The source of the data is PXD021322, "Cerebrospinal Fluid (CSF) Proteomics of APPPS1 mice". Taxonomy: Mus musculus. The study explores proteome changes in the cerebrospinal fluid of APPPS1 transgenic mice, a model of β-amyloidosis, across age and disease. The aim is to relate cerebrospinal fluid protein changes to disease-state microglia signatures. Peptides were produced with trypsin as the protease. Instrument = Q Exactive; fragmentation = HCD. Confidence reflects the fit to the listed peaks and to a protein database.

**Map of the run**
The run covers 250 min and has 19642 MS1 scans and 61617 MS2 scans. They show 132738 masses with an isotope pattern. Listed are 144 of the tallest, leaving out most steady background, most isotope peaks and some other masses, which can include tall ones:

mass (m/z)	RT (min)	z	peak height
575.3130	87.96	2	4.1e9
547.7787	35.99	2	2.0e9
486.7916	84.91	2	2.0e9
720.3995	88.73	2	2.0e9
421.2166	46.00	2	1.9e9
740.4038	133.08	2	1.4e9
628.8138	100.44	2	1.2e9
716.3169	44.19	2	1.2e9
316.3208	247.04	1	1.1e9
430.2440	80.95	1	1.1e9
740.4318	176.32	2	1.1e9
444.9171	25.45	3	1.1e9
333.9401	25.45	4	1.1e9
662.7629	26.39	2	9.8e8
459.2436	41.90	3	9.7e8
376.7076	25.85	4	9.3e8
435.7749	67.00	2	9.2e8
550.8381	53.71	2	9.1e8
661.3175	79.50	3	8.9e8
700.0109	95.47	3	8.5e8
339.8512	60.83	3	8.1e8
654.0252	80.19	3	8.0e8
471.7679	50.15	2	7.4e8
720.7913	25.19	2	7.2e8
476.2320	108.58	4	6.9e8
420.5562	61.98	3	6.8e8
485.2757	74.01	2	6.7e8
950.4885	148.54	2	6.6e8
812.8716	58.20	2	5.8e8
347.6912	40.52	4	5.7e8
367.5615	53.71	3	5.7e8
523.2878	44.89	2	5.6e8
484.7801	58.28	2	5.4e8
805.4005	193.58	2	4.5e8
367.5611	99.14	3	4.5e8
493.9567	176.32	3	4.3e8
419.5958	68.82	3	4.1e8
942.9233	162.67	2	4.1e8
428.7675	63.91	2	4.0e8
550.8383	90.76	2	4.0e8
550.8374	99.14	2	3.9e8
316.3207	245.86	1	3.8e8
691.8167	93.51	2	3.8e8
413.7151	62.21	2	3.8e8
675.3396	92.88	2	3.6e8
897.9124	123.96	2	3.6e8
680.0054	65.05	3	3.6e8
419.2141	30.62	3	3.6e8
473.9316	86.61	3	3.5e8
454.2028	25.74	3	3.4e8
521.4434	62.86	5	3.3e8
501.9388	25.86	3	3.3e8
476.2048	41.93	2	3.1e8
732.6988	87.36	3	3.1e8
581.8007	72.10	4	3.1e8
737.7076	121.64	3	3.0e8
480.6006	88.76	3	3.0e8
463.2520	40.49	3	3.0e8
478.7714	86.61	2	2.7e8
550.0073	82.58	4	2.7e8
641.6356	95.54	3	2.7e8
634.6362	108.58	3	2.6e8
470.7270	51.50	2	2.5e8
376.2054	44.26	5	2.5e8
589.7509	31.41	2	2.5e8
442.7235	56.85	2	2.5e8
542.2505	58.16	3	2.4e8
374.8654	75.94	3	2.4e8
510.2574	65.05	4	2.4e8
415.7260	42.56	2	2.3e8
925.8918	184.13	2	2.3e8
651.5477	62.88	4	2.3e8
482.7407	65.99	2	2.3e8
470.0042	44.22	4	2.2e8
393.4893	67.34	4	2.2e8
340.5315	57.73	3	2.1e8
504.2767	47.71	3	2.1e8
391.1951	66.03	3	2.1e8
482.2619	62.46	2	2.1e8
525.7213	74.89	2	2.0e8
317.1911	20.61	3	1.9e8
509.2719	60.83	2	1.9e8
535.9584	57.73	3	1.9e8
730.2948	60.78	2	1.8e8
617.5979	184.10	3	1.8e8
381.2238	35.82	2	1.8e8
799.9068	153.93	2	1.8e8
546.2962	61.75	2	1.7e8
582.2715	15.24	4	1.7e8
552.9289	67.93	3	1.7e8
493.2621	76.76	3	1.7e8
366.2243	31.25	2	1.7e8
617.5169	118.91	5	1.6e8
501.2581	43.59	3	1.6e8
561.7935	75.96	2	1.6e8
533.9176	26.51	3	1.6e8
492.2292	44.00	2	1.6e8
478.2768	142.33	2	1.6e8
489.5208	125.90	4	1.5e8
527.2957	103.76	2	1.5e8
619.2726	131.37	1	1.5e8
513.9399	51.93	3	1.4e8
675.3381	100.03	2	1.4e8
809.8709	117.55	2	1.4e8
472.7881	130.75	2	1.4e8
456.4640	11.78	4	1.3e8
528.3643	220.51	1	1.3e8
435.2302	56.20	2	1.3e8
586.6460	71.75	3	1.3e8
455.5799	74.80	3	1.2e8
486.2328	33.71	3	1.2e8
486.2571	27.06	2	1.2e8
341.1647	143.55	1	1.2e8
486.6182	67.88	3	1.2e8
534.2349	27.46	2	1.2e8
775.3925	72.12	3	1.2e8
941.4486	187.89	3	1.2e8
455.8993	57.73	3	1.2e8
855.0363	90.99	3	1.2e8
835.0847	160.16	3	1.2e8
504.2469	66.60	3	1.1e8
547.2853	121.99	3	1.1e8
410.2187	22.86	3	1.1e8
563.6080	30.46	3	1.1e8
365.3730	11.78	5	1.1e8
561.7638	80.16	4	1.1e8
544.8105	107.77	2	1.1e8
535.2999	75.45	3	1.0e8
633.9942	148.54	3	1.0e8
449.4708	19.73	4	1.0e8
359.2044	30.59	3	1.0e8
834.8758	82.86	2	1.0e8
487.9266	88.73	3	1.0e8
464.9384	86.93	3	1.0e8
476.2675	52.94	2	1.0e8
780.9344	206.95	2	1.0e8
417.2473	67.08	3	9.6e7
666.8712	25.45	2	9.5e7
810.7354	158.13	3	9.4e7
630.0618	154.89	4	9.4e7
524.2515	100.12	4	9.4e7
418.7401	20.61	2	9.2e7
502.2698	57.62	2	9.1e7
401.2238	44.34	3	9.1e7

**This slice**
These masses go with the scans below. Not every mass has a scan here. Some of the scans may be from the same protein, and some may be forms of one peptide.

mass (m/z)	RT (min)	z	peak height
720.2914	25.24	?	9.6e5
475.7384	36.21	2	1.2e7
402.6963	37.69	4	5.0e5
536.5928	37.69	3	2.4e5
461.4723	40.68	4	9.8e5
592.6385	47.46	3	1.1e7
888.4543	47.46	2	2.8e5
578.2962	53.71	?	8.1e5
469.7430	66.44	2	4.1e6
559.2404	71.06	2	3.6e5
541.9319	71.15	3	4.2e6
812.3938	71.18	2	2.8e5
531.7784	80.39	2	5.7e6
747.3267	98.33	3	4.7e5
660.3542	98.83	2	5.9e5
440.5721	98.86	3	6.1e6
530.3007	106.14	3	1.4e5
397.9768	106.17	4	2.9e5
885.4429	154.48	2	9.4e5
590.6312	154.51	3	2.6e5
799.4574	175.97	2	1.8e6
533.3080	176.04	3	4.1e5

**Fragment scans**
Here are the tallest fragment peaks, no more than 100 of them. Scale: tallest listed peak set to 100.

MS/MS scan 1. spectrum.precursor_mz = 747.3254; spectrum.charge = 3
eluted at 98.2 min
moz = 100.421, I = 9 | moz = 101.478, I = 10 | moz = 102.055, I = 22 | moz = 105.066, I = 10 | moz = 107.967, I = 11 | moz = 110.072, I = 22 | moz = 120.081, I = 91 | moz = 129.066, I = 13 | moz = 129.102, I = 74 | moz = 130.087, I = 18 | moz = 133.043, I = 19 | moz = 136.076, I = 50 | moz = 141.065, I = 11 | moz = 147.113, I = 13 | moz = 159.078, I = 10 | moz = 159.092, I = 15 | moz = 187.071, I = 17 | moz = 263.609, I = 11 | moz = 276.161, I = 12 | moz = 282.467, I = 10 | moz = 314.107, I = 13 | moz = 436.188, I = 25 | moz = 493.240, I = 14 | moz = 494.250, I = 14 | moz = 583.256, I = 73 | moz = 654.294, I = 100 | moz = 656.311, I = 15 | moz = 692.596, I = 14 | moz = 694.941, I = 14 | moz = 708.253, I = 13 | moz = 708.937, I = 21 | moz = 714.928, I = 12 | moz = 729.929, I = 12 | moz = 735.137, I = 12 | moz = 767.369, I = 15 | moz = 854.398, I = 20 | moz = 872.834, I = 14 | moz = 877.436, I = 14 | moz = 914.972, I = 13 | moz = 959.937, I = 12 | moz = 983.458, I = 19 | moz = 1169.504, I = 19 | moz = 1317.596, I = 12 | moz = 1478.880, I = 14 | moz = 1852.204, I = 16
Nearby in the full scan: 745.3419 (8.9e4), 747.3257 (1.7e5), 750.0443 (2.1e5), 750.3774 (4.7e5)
Peaks accounted for:
  147.113 y1+
  276.161 y2+
  436.188 y3+
  583.256 y4+
  654.294 y5+
  767.369 y6+
  854.398 y7+
  983.458 y8+
  1169.504 y10+
  493.240 b4+
  129.102 y1-H2O+
  130.087 y1-NH3+
  159.078 int GE-CO
  187.071 int GE
  102.055 E immonium
  120.081 F immonium
  133.043 C(cam) immonium
  136.076 Y immonium
Peptide: KYSNPSSC(+57.02)FGEESLAFC(+57.02)EK - 99%

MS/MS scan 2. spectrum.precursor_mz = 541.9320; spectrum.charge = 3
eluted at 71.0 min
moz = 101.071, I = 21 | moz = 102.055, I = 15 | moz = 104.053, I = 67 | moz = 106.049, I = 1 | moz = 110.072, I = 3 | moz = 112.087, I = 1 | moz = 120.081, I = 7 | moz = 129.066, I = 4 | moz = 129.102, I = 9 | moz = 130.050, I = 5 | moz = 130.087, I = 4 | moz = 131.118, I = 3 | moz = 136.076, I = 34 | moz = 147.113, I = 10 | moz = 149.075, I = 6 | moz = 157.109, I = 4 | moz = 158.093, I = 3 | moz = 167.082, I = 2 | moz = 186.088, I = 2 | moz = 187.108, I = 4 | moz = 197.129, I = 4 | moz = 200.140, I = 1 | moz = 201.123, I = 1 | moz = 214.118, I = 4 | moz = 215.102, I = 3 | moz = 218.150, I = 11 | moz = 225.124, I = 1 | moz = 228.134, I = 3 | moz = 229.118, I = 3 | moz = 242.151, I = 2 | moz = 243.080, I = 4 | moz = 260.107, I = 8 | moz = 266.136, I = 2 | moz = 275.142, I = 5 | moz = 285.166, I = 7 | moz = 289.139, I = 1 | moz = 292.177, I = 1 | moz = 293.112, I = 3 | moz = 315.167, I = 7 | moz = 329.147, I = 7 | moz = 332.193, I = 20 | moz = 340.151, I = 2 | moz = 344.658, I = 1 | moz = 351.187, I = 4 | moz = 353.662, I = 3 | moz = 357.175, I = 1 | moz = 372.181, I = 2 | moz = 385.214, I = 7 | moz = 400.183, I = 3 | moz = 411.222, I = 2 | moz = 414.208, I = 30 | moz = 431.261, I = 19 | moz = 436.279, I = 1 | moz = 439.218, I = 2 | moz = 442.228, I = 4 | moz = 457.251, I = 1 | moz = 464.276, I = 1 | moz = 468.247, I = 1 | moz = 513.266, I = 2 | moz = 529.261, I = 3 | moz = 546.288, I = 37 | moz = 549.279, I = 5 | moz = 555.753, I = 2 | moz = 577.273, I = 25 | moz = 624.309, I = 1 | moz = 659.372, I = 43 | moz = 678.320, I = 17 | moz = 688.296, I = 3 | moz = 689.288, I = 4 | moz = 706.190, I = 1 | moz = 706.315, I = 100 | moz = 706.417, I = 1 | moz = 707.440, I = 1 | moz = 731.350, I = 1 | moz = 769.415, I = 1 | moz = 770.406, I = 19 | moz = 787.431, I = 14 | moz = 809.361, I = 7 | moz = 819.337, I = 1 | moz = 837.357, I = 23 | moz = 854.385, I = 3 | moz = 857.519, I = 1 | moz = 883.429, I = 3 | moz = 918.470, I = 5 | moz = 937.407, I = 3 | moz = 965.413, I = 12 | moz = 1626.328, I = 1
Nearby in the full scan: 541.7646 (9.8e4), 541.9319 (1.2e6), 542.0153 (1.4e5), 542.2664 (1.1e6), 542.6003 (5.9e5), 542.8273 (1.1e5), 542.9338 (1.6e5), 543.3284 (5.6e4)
Peaks accounted for:
  147.113 y1+
  218.150 y2+
  332.193 y3+
  431.261 y4+
  546.288 y5+
  659.372 y6+
  787.431 y7+
  918.470 y8+
  285.166 b2+
  414.208 b3+
  577.273 b4+
  289.139 b4++
  706.315 b5+
  353.662 b5++
  837.357 b6+
  965.413 b7+
  129.102 y1-H2O+
  130.087 y1-NH3+
  200.140 y2-H2O+
  201.123 y2-NH3+
  315.167 y3-NH3+
  529.261 y5-NH3+
  769.415 y7-H2O+
  770.406 y7-NH3+
  385.214 y7-H2O++
  689.288 b5-NH3+
  344.658 b5-H2O++
  819.337 b6-H2O+
  549.279 a4+
  678.320 a5+
  809.361 a6+
  158.093 int NA-CO
  186.088 int NA
  187.108 int DV-CO
  214.118 int VN
  215.102 int DV
  229.118 int LD
  242.151 int QL
  260.107 int MQ
  293.112 int EY
  329.147 int DVN
  357.175 int QLD
  400.183 int DVNA
  442.228 int LDVN
  101.071 Q immonium
  102.055 E immonium
  104.053 M immonium
  112.087 R-NH3 immonium
  136.076 Y immonium
Peptide: RQEYEMQLDVNAK - 99%

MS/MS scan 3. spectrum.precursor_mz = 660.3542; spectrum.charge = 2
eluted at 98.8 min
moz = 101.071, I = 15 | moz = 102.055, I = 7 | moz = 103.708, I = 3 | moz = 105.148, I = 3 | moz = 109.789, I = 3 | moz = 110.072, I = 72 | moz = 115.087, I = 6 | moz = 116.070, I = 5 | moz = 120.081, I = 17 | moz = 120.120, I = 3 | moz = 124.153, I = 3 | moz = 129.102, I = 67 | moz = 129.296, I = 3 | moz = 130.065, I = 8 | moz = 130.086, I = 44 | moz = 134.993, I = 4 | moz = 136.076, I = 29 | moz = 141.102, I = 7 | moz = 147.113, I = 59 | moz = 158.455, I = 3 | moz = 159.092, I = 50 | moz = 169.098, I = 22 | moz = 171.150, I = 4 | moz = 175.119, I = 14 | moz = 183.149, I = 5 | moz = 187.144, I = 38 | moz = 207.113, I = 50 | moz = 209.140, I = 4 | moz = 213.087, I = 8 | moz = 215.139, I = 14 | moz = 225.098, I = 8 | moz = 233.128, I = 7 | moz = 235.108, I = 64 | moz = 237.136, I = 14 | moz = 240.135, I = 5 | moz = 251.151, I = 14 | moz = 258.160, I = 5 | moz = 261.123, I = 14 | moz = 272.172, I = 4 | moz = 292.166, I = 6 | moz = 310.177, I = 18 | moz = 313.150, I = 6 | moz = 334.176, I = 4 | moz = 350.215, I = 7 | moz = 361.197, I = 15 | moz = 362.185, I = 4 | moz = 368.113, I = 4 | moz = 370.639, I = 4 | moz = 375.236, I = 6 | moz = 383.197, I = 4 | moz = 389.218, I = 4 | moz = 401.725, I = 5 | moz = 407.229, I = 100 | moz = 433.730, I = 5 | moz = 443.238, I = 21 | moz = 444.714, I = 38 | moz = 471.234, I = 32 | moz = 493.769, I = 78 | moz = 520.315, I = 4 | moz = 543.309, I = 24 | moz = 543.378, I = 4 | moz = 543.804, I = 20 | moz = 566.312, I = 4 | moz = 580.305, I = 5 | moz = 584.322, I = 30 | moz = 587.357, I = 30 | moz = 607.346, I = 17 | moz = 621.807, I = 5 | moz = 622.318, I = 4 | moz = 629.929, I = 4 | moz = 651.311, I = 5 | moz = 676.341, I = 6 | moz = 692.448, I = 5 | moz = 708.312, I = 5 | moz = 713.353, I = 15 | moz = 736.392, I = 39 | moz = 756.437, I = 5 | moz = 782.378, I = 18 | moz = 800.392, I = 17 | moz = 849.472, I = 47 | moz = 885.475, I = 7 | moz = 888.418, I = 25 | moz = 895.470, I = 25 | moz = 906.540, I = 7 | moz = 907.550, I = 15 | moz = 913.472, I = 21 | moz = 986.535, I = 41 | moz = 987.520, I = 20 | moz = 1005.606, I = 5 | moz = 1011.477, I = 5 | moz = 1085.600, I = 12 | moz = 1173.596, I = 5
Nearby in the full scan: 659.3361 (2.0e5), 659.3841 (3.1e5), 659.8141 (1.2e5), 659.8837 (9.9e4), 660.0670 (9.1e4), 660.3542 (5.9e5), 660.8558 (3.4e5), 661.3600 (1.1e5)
Peaks accounted for:
  147.113 y1+
  310.177 y2+
  407.229 y3+
  520.315 y4+
  607.346 y5+
  736.392 y6+
  849.472 y7+
  986.535 y8+
  493.769 y8++
  1085.600 y9+
  543.309 y9++
  235.108 b2+
  334.176 b3+
  471.234 b4+
  584.322 b5+
  800.392 b7+
  913.472 b8+
  1173.596 b10+
  129.102 y1-H2O+
  130.086 y1-NH3+
  292.166 y2-H2O+
  389.218 y3-H2O+
  566.312 b5-H2O+
  782.378 b7-H2O+
  895.470 b8-H2O+
  207.113 a2+
  443.238 a4+
  209.140 int VH-CO
  233.128 int PY-CO
  237.136 int VH
  251.151 int HL
  261.123 int PY
  102.055 E immonium
  110.072 H immonium
  120.081 F immonium
  136.076 Y immonium
Peptide: SFVHLESLPYK - 99%

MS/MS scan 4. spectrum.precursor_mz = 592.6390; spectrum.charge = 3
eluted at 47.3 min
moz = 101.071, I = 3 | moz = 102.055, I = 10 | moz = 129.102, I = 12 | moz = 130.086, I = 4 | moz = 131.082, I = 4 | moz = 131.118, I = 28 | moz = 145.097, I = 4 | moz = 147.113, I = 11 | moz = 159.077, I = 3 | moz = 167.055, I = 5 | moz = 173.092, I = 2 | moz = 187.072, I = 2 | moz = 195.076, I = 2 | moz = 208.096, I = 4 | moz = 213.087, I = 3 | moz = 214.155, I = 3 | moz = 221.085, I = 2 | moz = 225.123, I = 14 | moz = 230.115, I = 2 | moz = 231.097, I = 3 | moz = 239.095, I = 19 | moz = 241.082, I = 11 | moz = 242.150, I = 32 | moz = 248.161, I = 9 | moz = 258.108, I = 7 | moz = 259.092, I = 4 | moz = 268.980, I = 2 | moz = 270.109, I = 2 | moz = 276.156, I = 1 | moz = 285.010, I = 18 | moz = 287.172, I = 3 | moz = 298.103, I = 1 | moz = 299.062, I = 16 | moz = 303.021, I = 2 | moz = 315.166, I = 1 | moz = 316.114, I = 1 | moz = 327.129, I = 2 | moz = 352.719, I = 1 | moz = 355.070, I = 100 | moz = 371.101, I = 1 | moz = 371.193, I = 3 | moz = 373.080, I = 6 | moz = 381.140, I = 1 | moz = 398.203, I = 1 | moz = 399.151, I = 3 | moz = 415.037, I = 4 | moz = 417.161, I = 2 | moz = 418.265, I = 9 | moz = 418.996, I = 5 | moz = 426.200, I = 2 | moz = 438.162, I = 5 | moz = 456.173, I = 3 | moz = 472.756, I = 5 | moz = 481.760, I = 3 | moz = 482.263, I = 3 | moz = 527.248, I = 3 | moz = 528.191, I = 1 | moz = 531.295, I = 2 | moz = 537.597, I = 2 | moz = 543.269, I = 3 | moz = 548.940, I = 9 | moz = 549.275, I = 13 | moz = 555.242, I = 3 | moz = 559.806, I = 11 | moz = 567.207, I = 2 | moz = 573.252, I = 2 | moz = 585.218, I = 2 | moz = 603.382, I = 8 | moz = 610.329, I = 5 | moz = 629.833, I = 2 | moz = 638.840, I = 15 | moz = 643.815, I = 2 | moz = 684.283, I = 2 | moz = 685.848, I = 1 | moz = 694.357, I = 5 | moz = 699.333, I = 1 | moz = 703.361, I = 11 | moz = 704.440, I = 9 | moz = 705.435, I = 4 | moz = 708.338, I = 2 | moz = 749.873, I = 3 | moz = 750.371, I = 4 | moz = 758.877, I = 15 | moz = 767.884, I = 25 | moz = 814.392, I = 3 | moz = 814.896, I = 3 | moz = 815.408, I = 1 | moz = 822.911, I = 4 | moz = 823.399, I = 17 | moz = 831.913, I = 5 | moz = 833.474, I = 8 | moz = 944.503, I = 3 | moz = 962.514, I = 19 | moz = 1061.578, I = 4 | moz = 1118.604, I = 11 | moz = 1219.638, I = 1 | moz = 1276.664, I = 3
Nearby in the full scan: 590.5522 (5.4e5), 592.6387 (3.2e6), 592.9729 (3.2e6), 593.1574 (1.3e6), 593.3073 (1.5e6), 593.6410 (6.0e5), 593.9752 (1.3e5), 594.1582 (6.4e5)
Peaks accounted for:
  147.113 y1+
  248.161 y2+
  418.265 y4+
  603.382 y6+
  352.719 y7++
  833.474 y8+
  962.514 y9+
  481.760 y9++
  1061.578 y10+
  531.295 y10++
  1118.604 y11+
  559.806 y11++
  610.329 y12++
  1276.664 y13+
  638.840 y13++
  703.361 y14++
  767.884 y15++
  831.913 y16++
  242.150 b2+
  371.193 b3+
  814.392 b8+
  708.338 b14++
  815.408 b16++
  129.102 y1-H2O+
  130.086 y1-NH3+
  944.503 y9-H2O+
  472.756 y9-H2O++
  629.833 y13-H2O++
  694.357 y14-H2O++
  758.877 y15-H2O++
  822.911 y16-H2O++
  823.399 y16-NH3++
  225.123 b2-NH3+
  699.333 b14-H2O++
  214.155 a2+
  131.082 int GT-CO
  159.077 int GT
  187.072 int EG
  213.087 int ET-H2O
  230.115 int QE-CO
  231.097 int ET
  241.082 int EE-H2O
  258.108 int QE
  259.092 int EE
  287.172 int TGK
  298.103 int EEG-H2O
  315.166 int GTGV
  316.114 int EEG
  417.161 int EEGT
  101.071 Q immonium
  102.055 E immonium
  482.263 y9++ isotope
Peptide: IQEEGTGVEETGKGLTK - 99%

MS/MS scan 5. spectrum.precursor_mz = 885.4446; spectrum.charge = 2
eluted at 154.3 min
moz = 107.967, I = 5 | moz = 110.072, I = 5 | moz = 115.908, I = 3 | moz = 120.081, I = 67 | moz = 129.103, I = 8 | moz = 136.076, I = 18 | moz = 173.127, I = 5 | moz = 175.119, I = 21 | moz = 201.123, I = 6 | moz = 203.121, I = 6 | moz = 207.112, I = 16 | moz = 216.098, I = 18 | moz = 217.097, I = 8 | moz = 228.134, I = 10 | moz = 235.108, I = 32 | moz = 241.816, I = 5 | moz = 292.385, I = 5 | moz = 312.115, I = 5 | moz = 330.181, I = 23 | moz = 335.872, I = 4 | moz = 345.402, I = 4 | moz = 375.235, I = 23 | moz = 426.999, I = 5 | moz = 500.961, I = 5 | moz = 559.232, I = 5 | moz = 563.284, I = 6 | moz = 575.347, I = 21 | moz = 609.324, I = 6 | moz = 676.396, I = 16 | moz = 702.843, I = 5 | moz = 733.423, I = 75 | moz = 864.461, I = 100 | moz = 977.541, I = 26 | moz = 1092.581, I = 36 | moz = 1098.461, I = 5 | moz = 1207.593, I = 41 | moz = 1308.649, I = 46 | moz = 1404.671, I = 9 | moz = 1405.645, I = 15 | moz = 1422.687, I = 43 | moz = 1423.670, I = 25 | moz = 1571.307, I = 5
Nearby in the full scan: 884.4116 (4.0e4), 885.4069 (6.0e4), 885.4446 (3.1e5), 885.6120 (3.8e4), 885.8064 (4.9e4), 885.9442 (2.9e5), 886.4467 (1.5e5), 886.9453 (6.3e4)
Peaks accounted for:
  175.119 y1+
  375.235 y3+
  575.347 y5+
  676.396 y6+
  733.423 y7+
  864.461 y8+
  977.541 y9+
  1092.581 y10+
  1207.593 y11+
  1308.649 y12+
  1422.687 y13+
  235.108 b2+
  563.284 b5+
  1404.671 y13-H2O+
  1405.645 y13-NH3+
  702.843 y13-H2O++
  217.097 b2-H2O+
  330.181 b3-H2O+
  207.112 a2+
  173.127 int SI-CO
  201.123 int SI
  216.098 int NT
  228.134 int IN
  120.081 F immonium
Peptide: FSINTDDIMGTSLTVR - 99%

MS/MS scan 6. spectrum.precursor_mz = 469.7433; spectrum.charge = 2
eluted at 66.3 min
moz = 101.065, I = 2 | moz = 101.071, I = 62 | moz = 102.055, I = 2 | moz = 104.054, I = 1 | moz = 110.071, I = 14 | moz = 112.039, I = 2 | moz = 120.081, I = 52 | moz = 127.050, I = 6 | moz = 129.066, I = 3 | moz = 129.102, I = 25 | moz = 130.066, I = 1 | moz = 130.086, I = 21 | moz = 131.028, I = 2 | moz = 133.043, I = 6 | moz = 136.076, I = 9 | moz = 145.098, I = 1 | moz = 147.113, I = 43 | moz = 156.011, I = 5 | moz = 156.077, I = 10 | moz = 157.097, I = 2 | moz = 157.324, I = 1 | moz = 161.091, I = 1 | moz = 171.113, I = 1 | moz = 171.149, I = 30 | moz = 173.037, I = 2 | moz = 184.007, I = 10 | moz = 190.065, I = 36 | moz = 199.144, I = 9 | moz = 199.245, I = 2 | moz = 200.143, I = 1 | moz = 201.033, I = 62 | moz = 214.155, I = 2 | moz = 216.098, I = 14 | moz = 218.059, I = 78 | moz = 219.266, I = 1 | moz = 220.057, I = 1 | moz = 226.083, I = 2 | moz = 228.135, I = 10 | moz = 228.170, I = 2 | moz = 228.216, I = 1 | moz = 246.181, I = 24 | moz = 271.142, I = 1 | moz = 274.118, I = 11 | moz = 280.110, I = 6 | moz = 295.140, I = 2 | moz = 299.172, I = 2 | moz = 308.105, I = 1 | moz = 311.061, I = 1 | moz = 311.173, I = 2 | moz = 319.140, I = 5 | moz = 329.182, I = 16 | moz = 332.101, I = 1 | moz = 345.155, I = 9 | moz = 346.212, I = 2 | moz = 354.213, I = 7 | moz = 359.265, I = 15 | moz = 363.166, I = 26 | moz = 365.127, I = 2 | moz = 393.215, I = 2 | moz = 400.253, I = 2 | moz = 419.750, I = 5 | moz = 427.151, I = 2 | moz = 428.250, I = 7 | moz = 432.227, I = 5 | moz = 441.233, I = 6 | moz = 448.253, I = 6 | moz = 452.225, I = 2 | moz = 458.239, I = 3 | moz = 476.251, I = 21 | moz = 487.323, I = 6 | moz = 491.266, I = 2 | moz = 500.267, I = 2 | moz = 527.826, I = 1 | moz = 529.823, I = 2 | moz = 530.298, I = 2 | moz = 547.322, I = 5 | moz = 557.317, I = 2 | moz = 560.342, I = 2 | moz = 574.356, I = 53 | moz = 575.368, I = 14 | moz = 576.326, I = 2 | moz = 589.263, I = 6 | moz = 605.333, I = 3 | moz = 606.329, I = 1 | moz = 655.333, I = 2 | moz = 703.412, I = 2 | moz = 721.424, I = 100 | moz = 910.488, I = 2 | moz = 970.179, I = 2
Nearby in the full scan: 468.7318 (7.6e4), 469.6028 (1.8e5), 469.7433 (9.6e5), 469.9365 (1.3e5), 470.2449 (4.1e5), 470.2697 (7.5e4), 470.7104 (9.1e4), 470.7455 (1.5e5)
Peaks accounted for:
  147.113 y1+
  246.181 y2+
  359.265 y3+
  487.323 y4+
  574.356 y5+
  721.424 y6+
  441.233 y7++
  218.059 b2+
  365.127 b3+
  129.102 y1-H2O+
  130.086 y1-NH3+
  228.170 y2-H2O+
  703.412 y6-H2O+
  432.227 y7-H2O++
  190.065 a2+
  216.098 int SQ
  280.110 int C(+57.02)F-CO
  308.105 int C(+57.02)F
  311.173 int SQL-H2O
  329.182 int SQL
  345.155 int FSQ-H2O
  363.166 int FSQ
  428.250 int SQLV
  476.251 int FSQL
  101.071 Q immonium
  120.081 F immonium
  133.043 C(cam) immonium
Peptide: GC(+57.02)FSQLVK - 99%

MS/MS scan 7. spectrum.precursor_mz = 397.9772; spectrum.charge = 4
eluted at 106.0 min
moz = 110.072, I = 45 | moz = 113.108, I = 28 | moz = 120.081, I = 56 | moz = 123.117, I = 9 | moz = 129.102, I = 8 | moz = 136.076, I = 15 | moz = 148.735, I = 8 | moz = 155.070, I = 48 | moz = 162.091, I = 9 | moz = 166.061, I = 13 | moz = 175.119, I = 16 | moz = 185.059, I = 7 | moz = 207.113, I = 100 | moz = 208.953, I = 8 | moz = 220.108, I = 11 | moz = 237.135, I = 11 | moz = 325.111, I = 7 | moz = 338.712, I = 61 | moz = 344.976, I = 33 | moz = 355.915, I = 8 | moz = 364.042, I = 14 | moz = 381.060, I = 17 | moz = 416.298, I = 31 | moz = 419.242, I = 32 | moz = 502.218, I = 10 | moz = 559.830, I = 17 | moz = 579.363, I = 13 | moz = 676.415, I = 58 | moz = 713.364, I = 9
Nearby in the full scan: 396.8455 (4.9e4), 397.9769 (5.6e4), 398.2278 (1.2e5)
Against scan 3, the neutral mass is about 269.19 Da heavier. Moved by the same mass: that scan's y1+ to 416.298 (y3+ here), y2+ to 579.363 (y4+ here), y3+ to 676.415 (y5+ here).
Peaks accounted for:
  175.119 y1+
  416.298 y3+
  579.363 y4+
  676.415 y5+
  338.712 y5++
  559.830 y9++
  419.242 y10+++
  713.364 b6+
  207.113 a2+
  237.135 int VH
  110.072 H immonium
  120.081 F immonium
  136.076 Y immonium
Peptide: SFVHLESLPYKLR - 99%

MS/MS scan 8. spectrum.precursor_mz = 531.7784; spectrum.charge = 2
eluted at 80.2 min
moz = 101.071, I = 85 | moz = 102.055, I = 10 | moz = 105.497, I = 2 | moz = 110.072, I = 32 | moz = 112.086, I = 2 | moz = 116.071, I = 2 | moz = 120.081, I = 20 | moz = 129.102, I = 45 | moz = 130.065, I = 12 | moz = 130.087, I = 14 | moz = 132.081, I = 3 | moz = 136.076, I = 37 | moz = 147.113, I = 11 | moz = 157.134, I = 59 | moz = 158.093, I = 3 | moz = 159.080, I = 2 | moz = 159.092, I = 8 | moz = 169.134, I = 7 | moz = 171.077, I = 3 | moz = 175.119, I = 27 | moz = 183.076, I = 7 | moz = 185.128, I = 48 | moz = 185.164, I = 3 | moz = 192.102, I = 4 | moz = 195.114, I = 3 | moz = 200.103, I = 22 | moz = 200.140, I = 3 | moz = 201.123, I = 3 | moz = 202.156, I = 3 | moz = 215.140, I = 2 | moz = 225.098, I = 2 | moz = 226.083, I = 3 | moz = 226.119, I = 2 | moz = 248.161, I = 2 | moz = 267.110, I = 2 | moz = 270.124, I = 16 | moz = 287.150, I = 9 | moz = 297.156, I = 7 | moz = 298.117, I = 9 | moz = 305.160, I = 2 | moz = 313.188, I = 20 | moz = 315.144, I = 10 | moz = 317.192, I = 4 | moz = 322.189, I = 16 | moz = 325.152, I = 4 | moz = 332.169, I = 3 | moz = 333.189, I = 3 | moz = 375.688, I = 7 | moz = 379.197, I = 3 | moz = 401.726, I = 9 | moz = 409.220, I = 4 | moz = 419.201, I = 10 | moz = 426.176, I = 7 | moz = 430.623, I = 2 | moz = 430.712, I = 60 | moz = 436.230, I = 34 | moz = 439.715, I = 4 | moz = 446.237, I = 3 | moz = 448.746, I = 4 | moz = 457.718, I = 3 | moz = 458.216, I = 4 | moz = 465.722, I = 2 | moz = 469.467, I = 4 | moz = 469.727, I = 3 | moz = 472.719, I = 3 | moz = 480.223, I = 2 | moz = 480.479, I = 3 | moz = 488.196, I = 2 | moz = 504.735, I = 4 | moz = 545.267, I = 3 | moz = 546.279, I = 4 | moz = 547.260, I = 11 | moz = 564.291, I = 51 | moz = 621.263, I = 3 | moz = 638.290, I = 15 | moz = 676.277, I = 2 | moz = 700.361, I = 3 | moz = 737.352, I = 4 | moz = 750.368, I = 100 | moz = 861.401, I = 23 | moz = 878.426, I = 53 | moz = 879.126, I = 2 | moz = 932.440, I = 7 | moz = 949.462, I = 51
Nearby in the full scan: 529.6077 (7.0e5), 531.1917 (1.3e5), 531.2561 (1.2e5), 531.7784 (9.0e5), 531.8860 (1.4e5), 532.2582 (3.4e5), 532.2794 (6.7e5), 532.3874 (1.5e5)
Peaks accounted for:
  175.119 y1+
  322.189 y2+
  436.230 y3+
  564.291 y4+
  750.368 y5+
  375.688 y5++
  878.426 y6+
  439.715 y6++
  949.462 y7+
  185.128 b2+
  313.188 b3+
  158.093 y1-NH3+
  305.160 y2-NH3+
  419.201 y3-NH3+
  546.279 y4-H2O+
  547.260 y4-NH3+
  861.401 y6-NH3+
  932.440 y7-NH3+
  157.134 a2+
  200.103 int AQ
  287.150 int QW-CO
  315.144 int QW
  101.071 Q immonium
  112.086 R-NH3 immonium
  120.081 F immonium
  159.092 W immonium
Peptide: IAQWQNFR - 99%

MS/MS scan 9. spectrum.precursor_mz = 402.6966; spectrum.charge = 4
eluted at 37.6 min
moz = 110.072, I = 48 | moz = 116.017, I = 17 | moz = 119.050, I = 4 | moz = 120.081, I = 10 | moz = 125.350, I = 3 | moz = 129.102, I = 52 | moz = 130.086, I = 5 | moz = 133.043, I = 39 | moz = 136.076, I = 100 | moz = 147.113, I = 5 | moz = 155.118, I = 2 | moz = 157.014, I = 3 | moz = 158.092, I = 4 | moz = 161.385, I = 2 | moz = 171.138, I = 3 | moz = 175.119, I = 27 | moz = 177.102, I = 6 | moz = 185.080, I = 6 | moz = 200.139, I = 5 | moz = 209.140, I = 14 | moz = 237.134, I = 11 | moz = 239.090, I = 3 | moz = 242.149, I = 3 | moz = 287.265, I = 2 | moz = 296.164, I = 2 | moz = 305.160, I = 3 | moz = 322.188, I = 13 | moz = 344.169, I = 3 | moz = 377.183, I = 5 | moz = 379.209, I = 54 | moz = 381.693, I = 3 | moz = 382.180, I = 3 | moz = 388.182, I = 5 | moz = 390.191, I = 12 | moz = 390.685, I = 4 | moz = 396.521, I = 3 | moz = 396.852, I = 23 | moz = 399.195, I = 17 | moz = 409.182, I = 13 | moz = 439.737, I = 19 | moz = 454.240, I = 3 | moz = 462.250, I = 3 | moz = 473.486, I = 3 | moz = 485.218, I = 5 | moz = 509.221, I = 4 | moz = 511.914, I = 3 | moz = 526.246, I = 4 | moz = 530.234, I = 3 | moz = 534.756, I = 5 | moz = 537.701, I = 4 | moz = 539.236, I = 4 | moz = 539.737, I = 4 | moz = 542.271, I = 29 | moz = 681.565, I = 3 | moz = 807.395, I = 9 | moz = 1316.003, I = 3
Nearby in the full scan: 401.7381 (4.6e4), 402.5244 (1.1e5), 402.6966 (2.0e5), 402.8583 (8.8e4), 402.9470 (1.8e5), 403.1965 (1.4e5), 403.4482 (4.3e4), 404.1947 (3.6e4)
Peaks accounted for:
  175.119 y1+
  322.188 y2+
  379.209 y3+
  542.271 y4+
  200.139 b2+
  807.395 b7+
  158.092 y1-NH3+
  305.160 y2-NH3+
  120.081 F immonium
  133.043 C(cam) immonium
  136.076 Y immonium
Peptide: AKYKDSNVC(+57.02)YGFR - 99%

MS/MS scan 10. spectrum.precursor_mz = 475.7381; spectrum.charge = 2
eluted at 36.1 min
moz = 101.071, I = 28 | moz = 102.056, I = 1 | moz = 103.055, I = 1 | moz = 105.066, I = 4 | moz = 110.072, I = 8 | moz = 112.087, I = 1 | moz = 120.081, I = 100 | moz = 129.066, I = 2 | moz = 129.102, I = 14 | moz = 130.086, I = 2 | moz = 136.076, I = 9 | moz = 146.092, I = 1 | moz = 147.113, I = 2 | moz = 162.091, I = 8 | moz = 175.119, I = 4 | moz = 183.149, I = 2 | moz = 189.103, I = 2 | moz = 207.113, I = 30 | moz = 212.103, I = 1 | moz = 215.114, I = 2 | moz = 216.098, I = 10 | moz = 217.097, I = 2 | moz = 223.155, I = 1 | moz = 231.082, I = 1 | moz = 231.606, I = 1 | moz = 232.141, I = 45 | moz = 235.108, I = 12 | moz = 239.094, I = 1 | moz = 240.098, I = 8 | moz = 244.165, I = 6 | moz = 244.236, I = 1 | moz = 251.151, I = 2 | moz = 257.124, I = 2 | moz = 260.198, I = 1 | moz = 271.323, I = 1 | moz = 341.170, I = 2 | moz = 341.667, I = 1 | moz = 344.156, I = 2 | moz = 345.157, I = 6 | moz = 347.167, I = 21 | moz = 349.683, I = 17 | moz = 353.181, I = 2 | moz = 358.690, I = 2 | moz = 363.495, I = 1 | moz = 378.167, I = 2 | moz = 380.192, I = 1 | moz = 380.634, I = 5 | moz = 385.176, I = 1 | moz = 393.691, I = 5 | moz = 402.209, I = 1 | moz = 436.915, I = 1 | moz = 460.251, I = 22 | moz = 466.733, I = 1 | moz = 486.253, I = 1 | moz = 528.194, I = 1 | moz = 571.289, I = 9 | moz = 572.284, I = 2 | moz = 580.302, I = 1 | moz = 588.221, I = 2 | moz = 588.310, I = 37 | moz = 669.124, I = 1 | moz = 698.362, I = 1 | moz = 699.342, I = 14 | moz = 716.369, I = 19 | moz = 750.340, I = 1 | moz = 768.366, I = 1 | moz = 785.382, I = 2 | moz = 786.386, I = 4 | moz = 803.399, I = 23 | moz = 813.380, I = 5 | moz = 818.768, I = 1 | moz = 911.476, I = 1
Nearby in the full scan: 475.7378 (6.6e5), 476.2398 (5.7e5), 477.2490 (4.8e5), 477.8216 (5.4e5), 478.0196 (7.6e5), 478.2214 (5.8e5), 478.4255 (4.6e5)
Peaks accounted for:
  175.119 y1+
  232.141 y2+
  347.167 y3+
  460.251 y4+
  588.310 y5+
  716.369 y6+
  358.690 y6++
  803.399 y7+
  235.108 b2+
  215.114 y2-NH3+
  571.289 y5-NH3+
  698.362 y6-H2O+
  699.342 y6-NH3+
  349.683 y6-H2O++
  393.691 y7-NH3++
  217.097 b2-H2O+
  345.157 b3-H2O+
  207.113 a2+
  466.733 prec-H2O++
  216.098 int SQ
  257.124 int QQ
  344.156 int SQQ
  101.071 Q immonium
  112.087 R-NH3 immonium
  120.081 F immonium
Peptide: FSQQLDGR - 99%

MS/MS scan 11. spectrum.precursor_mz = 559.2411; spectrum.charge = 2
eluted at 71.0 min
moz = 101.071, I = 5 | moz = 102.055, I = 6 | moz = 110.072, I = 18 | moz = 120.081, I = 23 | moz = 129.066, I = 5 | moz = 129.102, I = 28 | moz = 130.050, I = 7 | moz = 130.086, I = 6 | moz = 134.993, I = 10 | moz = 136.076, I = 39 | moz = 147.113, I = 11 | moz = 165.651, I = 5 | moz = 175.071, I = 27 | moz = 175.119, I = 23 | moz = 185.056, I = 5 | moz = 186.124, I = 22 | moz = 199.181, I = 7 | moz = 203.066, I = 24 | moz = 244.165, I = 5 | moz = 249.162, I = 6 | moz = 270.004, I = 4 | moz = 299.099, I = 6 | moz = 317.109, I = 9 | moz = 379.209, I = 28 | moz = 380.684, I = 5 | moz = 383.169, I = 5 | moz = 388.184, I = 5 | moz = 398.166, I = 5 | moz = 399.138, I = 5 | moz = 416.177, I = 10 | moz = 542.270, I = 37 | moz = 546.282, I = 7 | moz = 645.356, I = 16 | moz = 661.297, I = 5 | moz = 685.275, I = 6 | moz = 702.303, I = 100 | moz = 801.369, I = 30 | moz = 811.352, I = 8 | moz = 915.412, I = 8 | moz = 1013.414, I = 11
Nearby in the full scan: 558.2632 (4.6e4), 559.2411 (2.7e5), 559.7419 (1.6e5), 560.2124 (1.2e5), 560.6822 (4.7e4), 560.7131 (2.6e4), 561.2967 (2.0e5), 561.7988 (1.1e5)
Compared with scan 9, the neutral mass is about 490.29 Da lighter. Recurring here: that scan's y1+, y3+ and y4+. Moved by the same mass: that scan's b7+ to 317.109 (b3+ here).
Peaks accounted for:
  175.119 y1+
  379.209 y3+
  542.270 y4+
  702.303 y5+
  801.369 y6+
  915.412 y7+
  203.066 b2+
  317.109 b3+
  416.177 b4+
  685.275 y5-NH3+
  185.056 b2-H2O+
  299.099 b3-H2O+
  398.166 b4-H2O+
  175.071 a2+
  388.184 a4+
  120.081 F immonium
  136.076 Y immonium
Peptide: DSNVC(+57.02)YGFR - 99%

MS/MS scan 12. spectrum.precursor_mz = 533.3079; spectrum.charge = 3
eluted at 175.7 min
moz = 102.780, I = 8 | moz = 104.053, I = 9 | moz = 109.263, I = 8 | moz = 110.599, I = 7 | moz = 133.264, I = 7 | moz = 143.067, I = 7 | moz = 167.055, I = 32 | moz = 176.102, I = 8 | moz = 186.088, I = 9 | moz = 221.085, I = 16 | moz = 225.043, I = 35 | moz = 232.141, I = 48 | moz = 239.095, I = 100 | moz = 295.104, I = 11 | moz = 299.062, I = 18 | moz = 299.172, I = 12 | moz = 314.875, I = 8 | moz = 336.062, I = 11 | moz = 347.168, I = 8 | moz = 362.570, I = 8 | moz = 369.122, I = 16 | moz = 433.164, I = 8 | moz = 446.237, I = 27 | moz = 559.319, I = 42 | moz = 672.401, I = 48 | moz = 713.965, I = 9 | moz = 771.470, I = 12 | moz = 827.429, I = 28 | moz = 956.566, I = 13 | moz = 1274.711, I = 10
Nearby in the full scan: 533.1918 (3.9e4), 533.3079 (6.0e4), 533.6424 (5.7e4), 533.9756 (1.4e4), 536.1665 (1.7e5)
Peaks accounted for:
  232.141 y2+
  347.168 y3+
  446.237 y4+
  559.319 y5+
  672.401 y6+
  771.470 y7+
  956.566 y9+
  186.088 b2+
  299.172 b3+
Peptide: QGIPFVGQVLLVDGR - 99%

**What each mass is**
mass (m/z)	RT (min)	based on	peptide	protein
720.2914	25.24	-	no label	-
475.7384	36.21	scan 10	FSQQLDGR	A2m
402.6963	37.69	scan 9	AKYKDSNVC(+57.02)YGFR	A2m
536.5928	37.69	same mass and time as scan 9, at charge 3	AKYKDSNVC(+57.02)YGFR	A2m
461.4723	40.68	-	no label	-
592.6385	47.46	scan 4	IQEEGTGVEETGKGLTK	A2m
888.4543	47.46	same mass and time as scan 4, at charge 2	IQEEGTGVEETGKGLTK	A2m
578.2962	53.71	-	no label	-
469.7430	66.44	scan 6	GC(+57.02)FSQLVK	A2m
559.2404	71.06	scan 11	DSNVC(+57.02)YGFR	A2m
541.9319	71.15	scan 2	RQEYEMQLDVNAK	A2m
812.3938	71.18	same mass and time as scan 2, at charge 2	RQEYEMQLDVNAK	A2m
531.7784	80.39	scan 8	IAQWQNFR	A2m
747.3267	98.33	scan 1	KYSNPSSC(+57.02)FGEESLAFC(+57.02)EK	A2m
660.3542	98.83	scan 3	SFVHLESLPYK	A2m
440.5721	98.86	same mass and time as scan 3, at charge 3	SFVHLESLPYK	A2m
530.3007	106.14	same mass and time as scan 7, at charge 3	SFVHLESLPYKLR	A2m
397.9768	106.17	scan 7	SFVHLESLPYKLR	A2m
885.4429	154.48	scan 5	FSINTDDIMGTSLTVR	A2m
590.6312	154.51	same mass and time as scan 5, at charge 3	FSINTDDIMGTSLTVR	A2m
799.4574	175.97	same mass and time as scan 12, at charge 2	QGIPFVGQVLLVDGR	A2m
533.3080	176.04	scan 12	QGIPFVGQVLLVDGR	A2m

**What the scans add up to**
- Scans 1, 2, 3, 4, 5, 6, 7, 8, 9, 10, 11 and 12: 12 peptides of Alpha-2-macroglobulin-P (A2m, Q6GQT1). These scans cover residues 181-188, 277-311, 319-348, 367-381, 413-441 and 463-475 of its 1474 residues.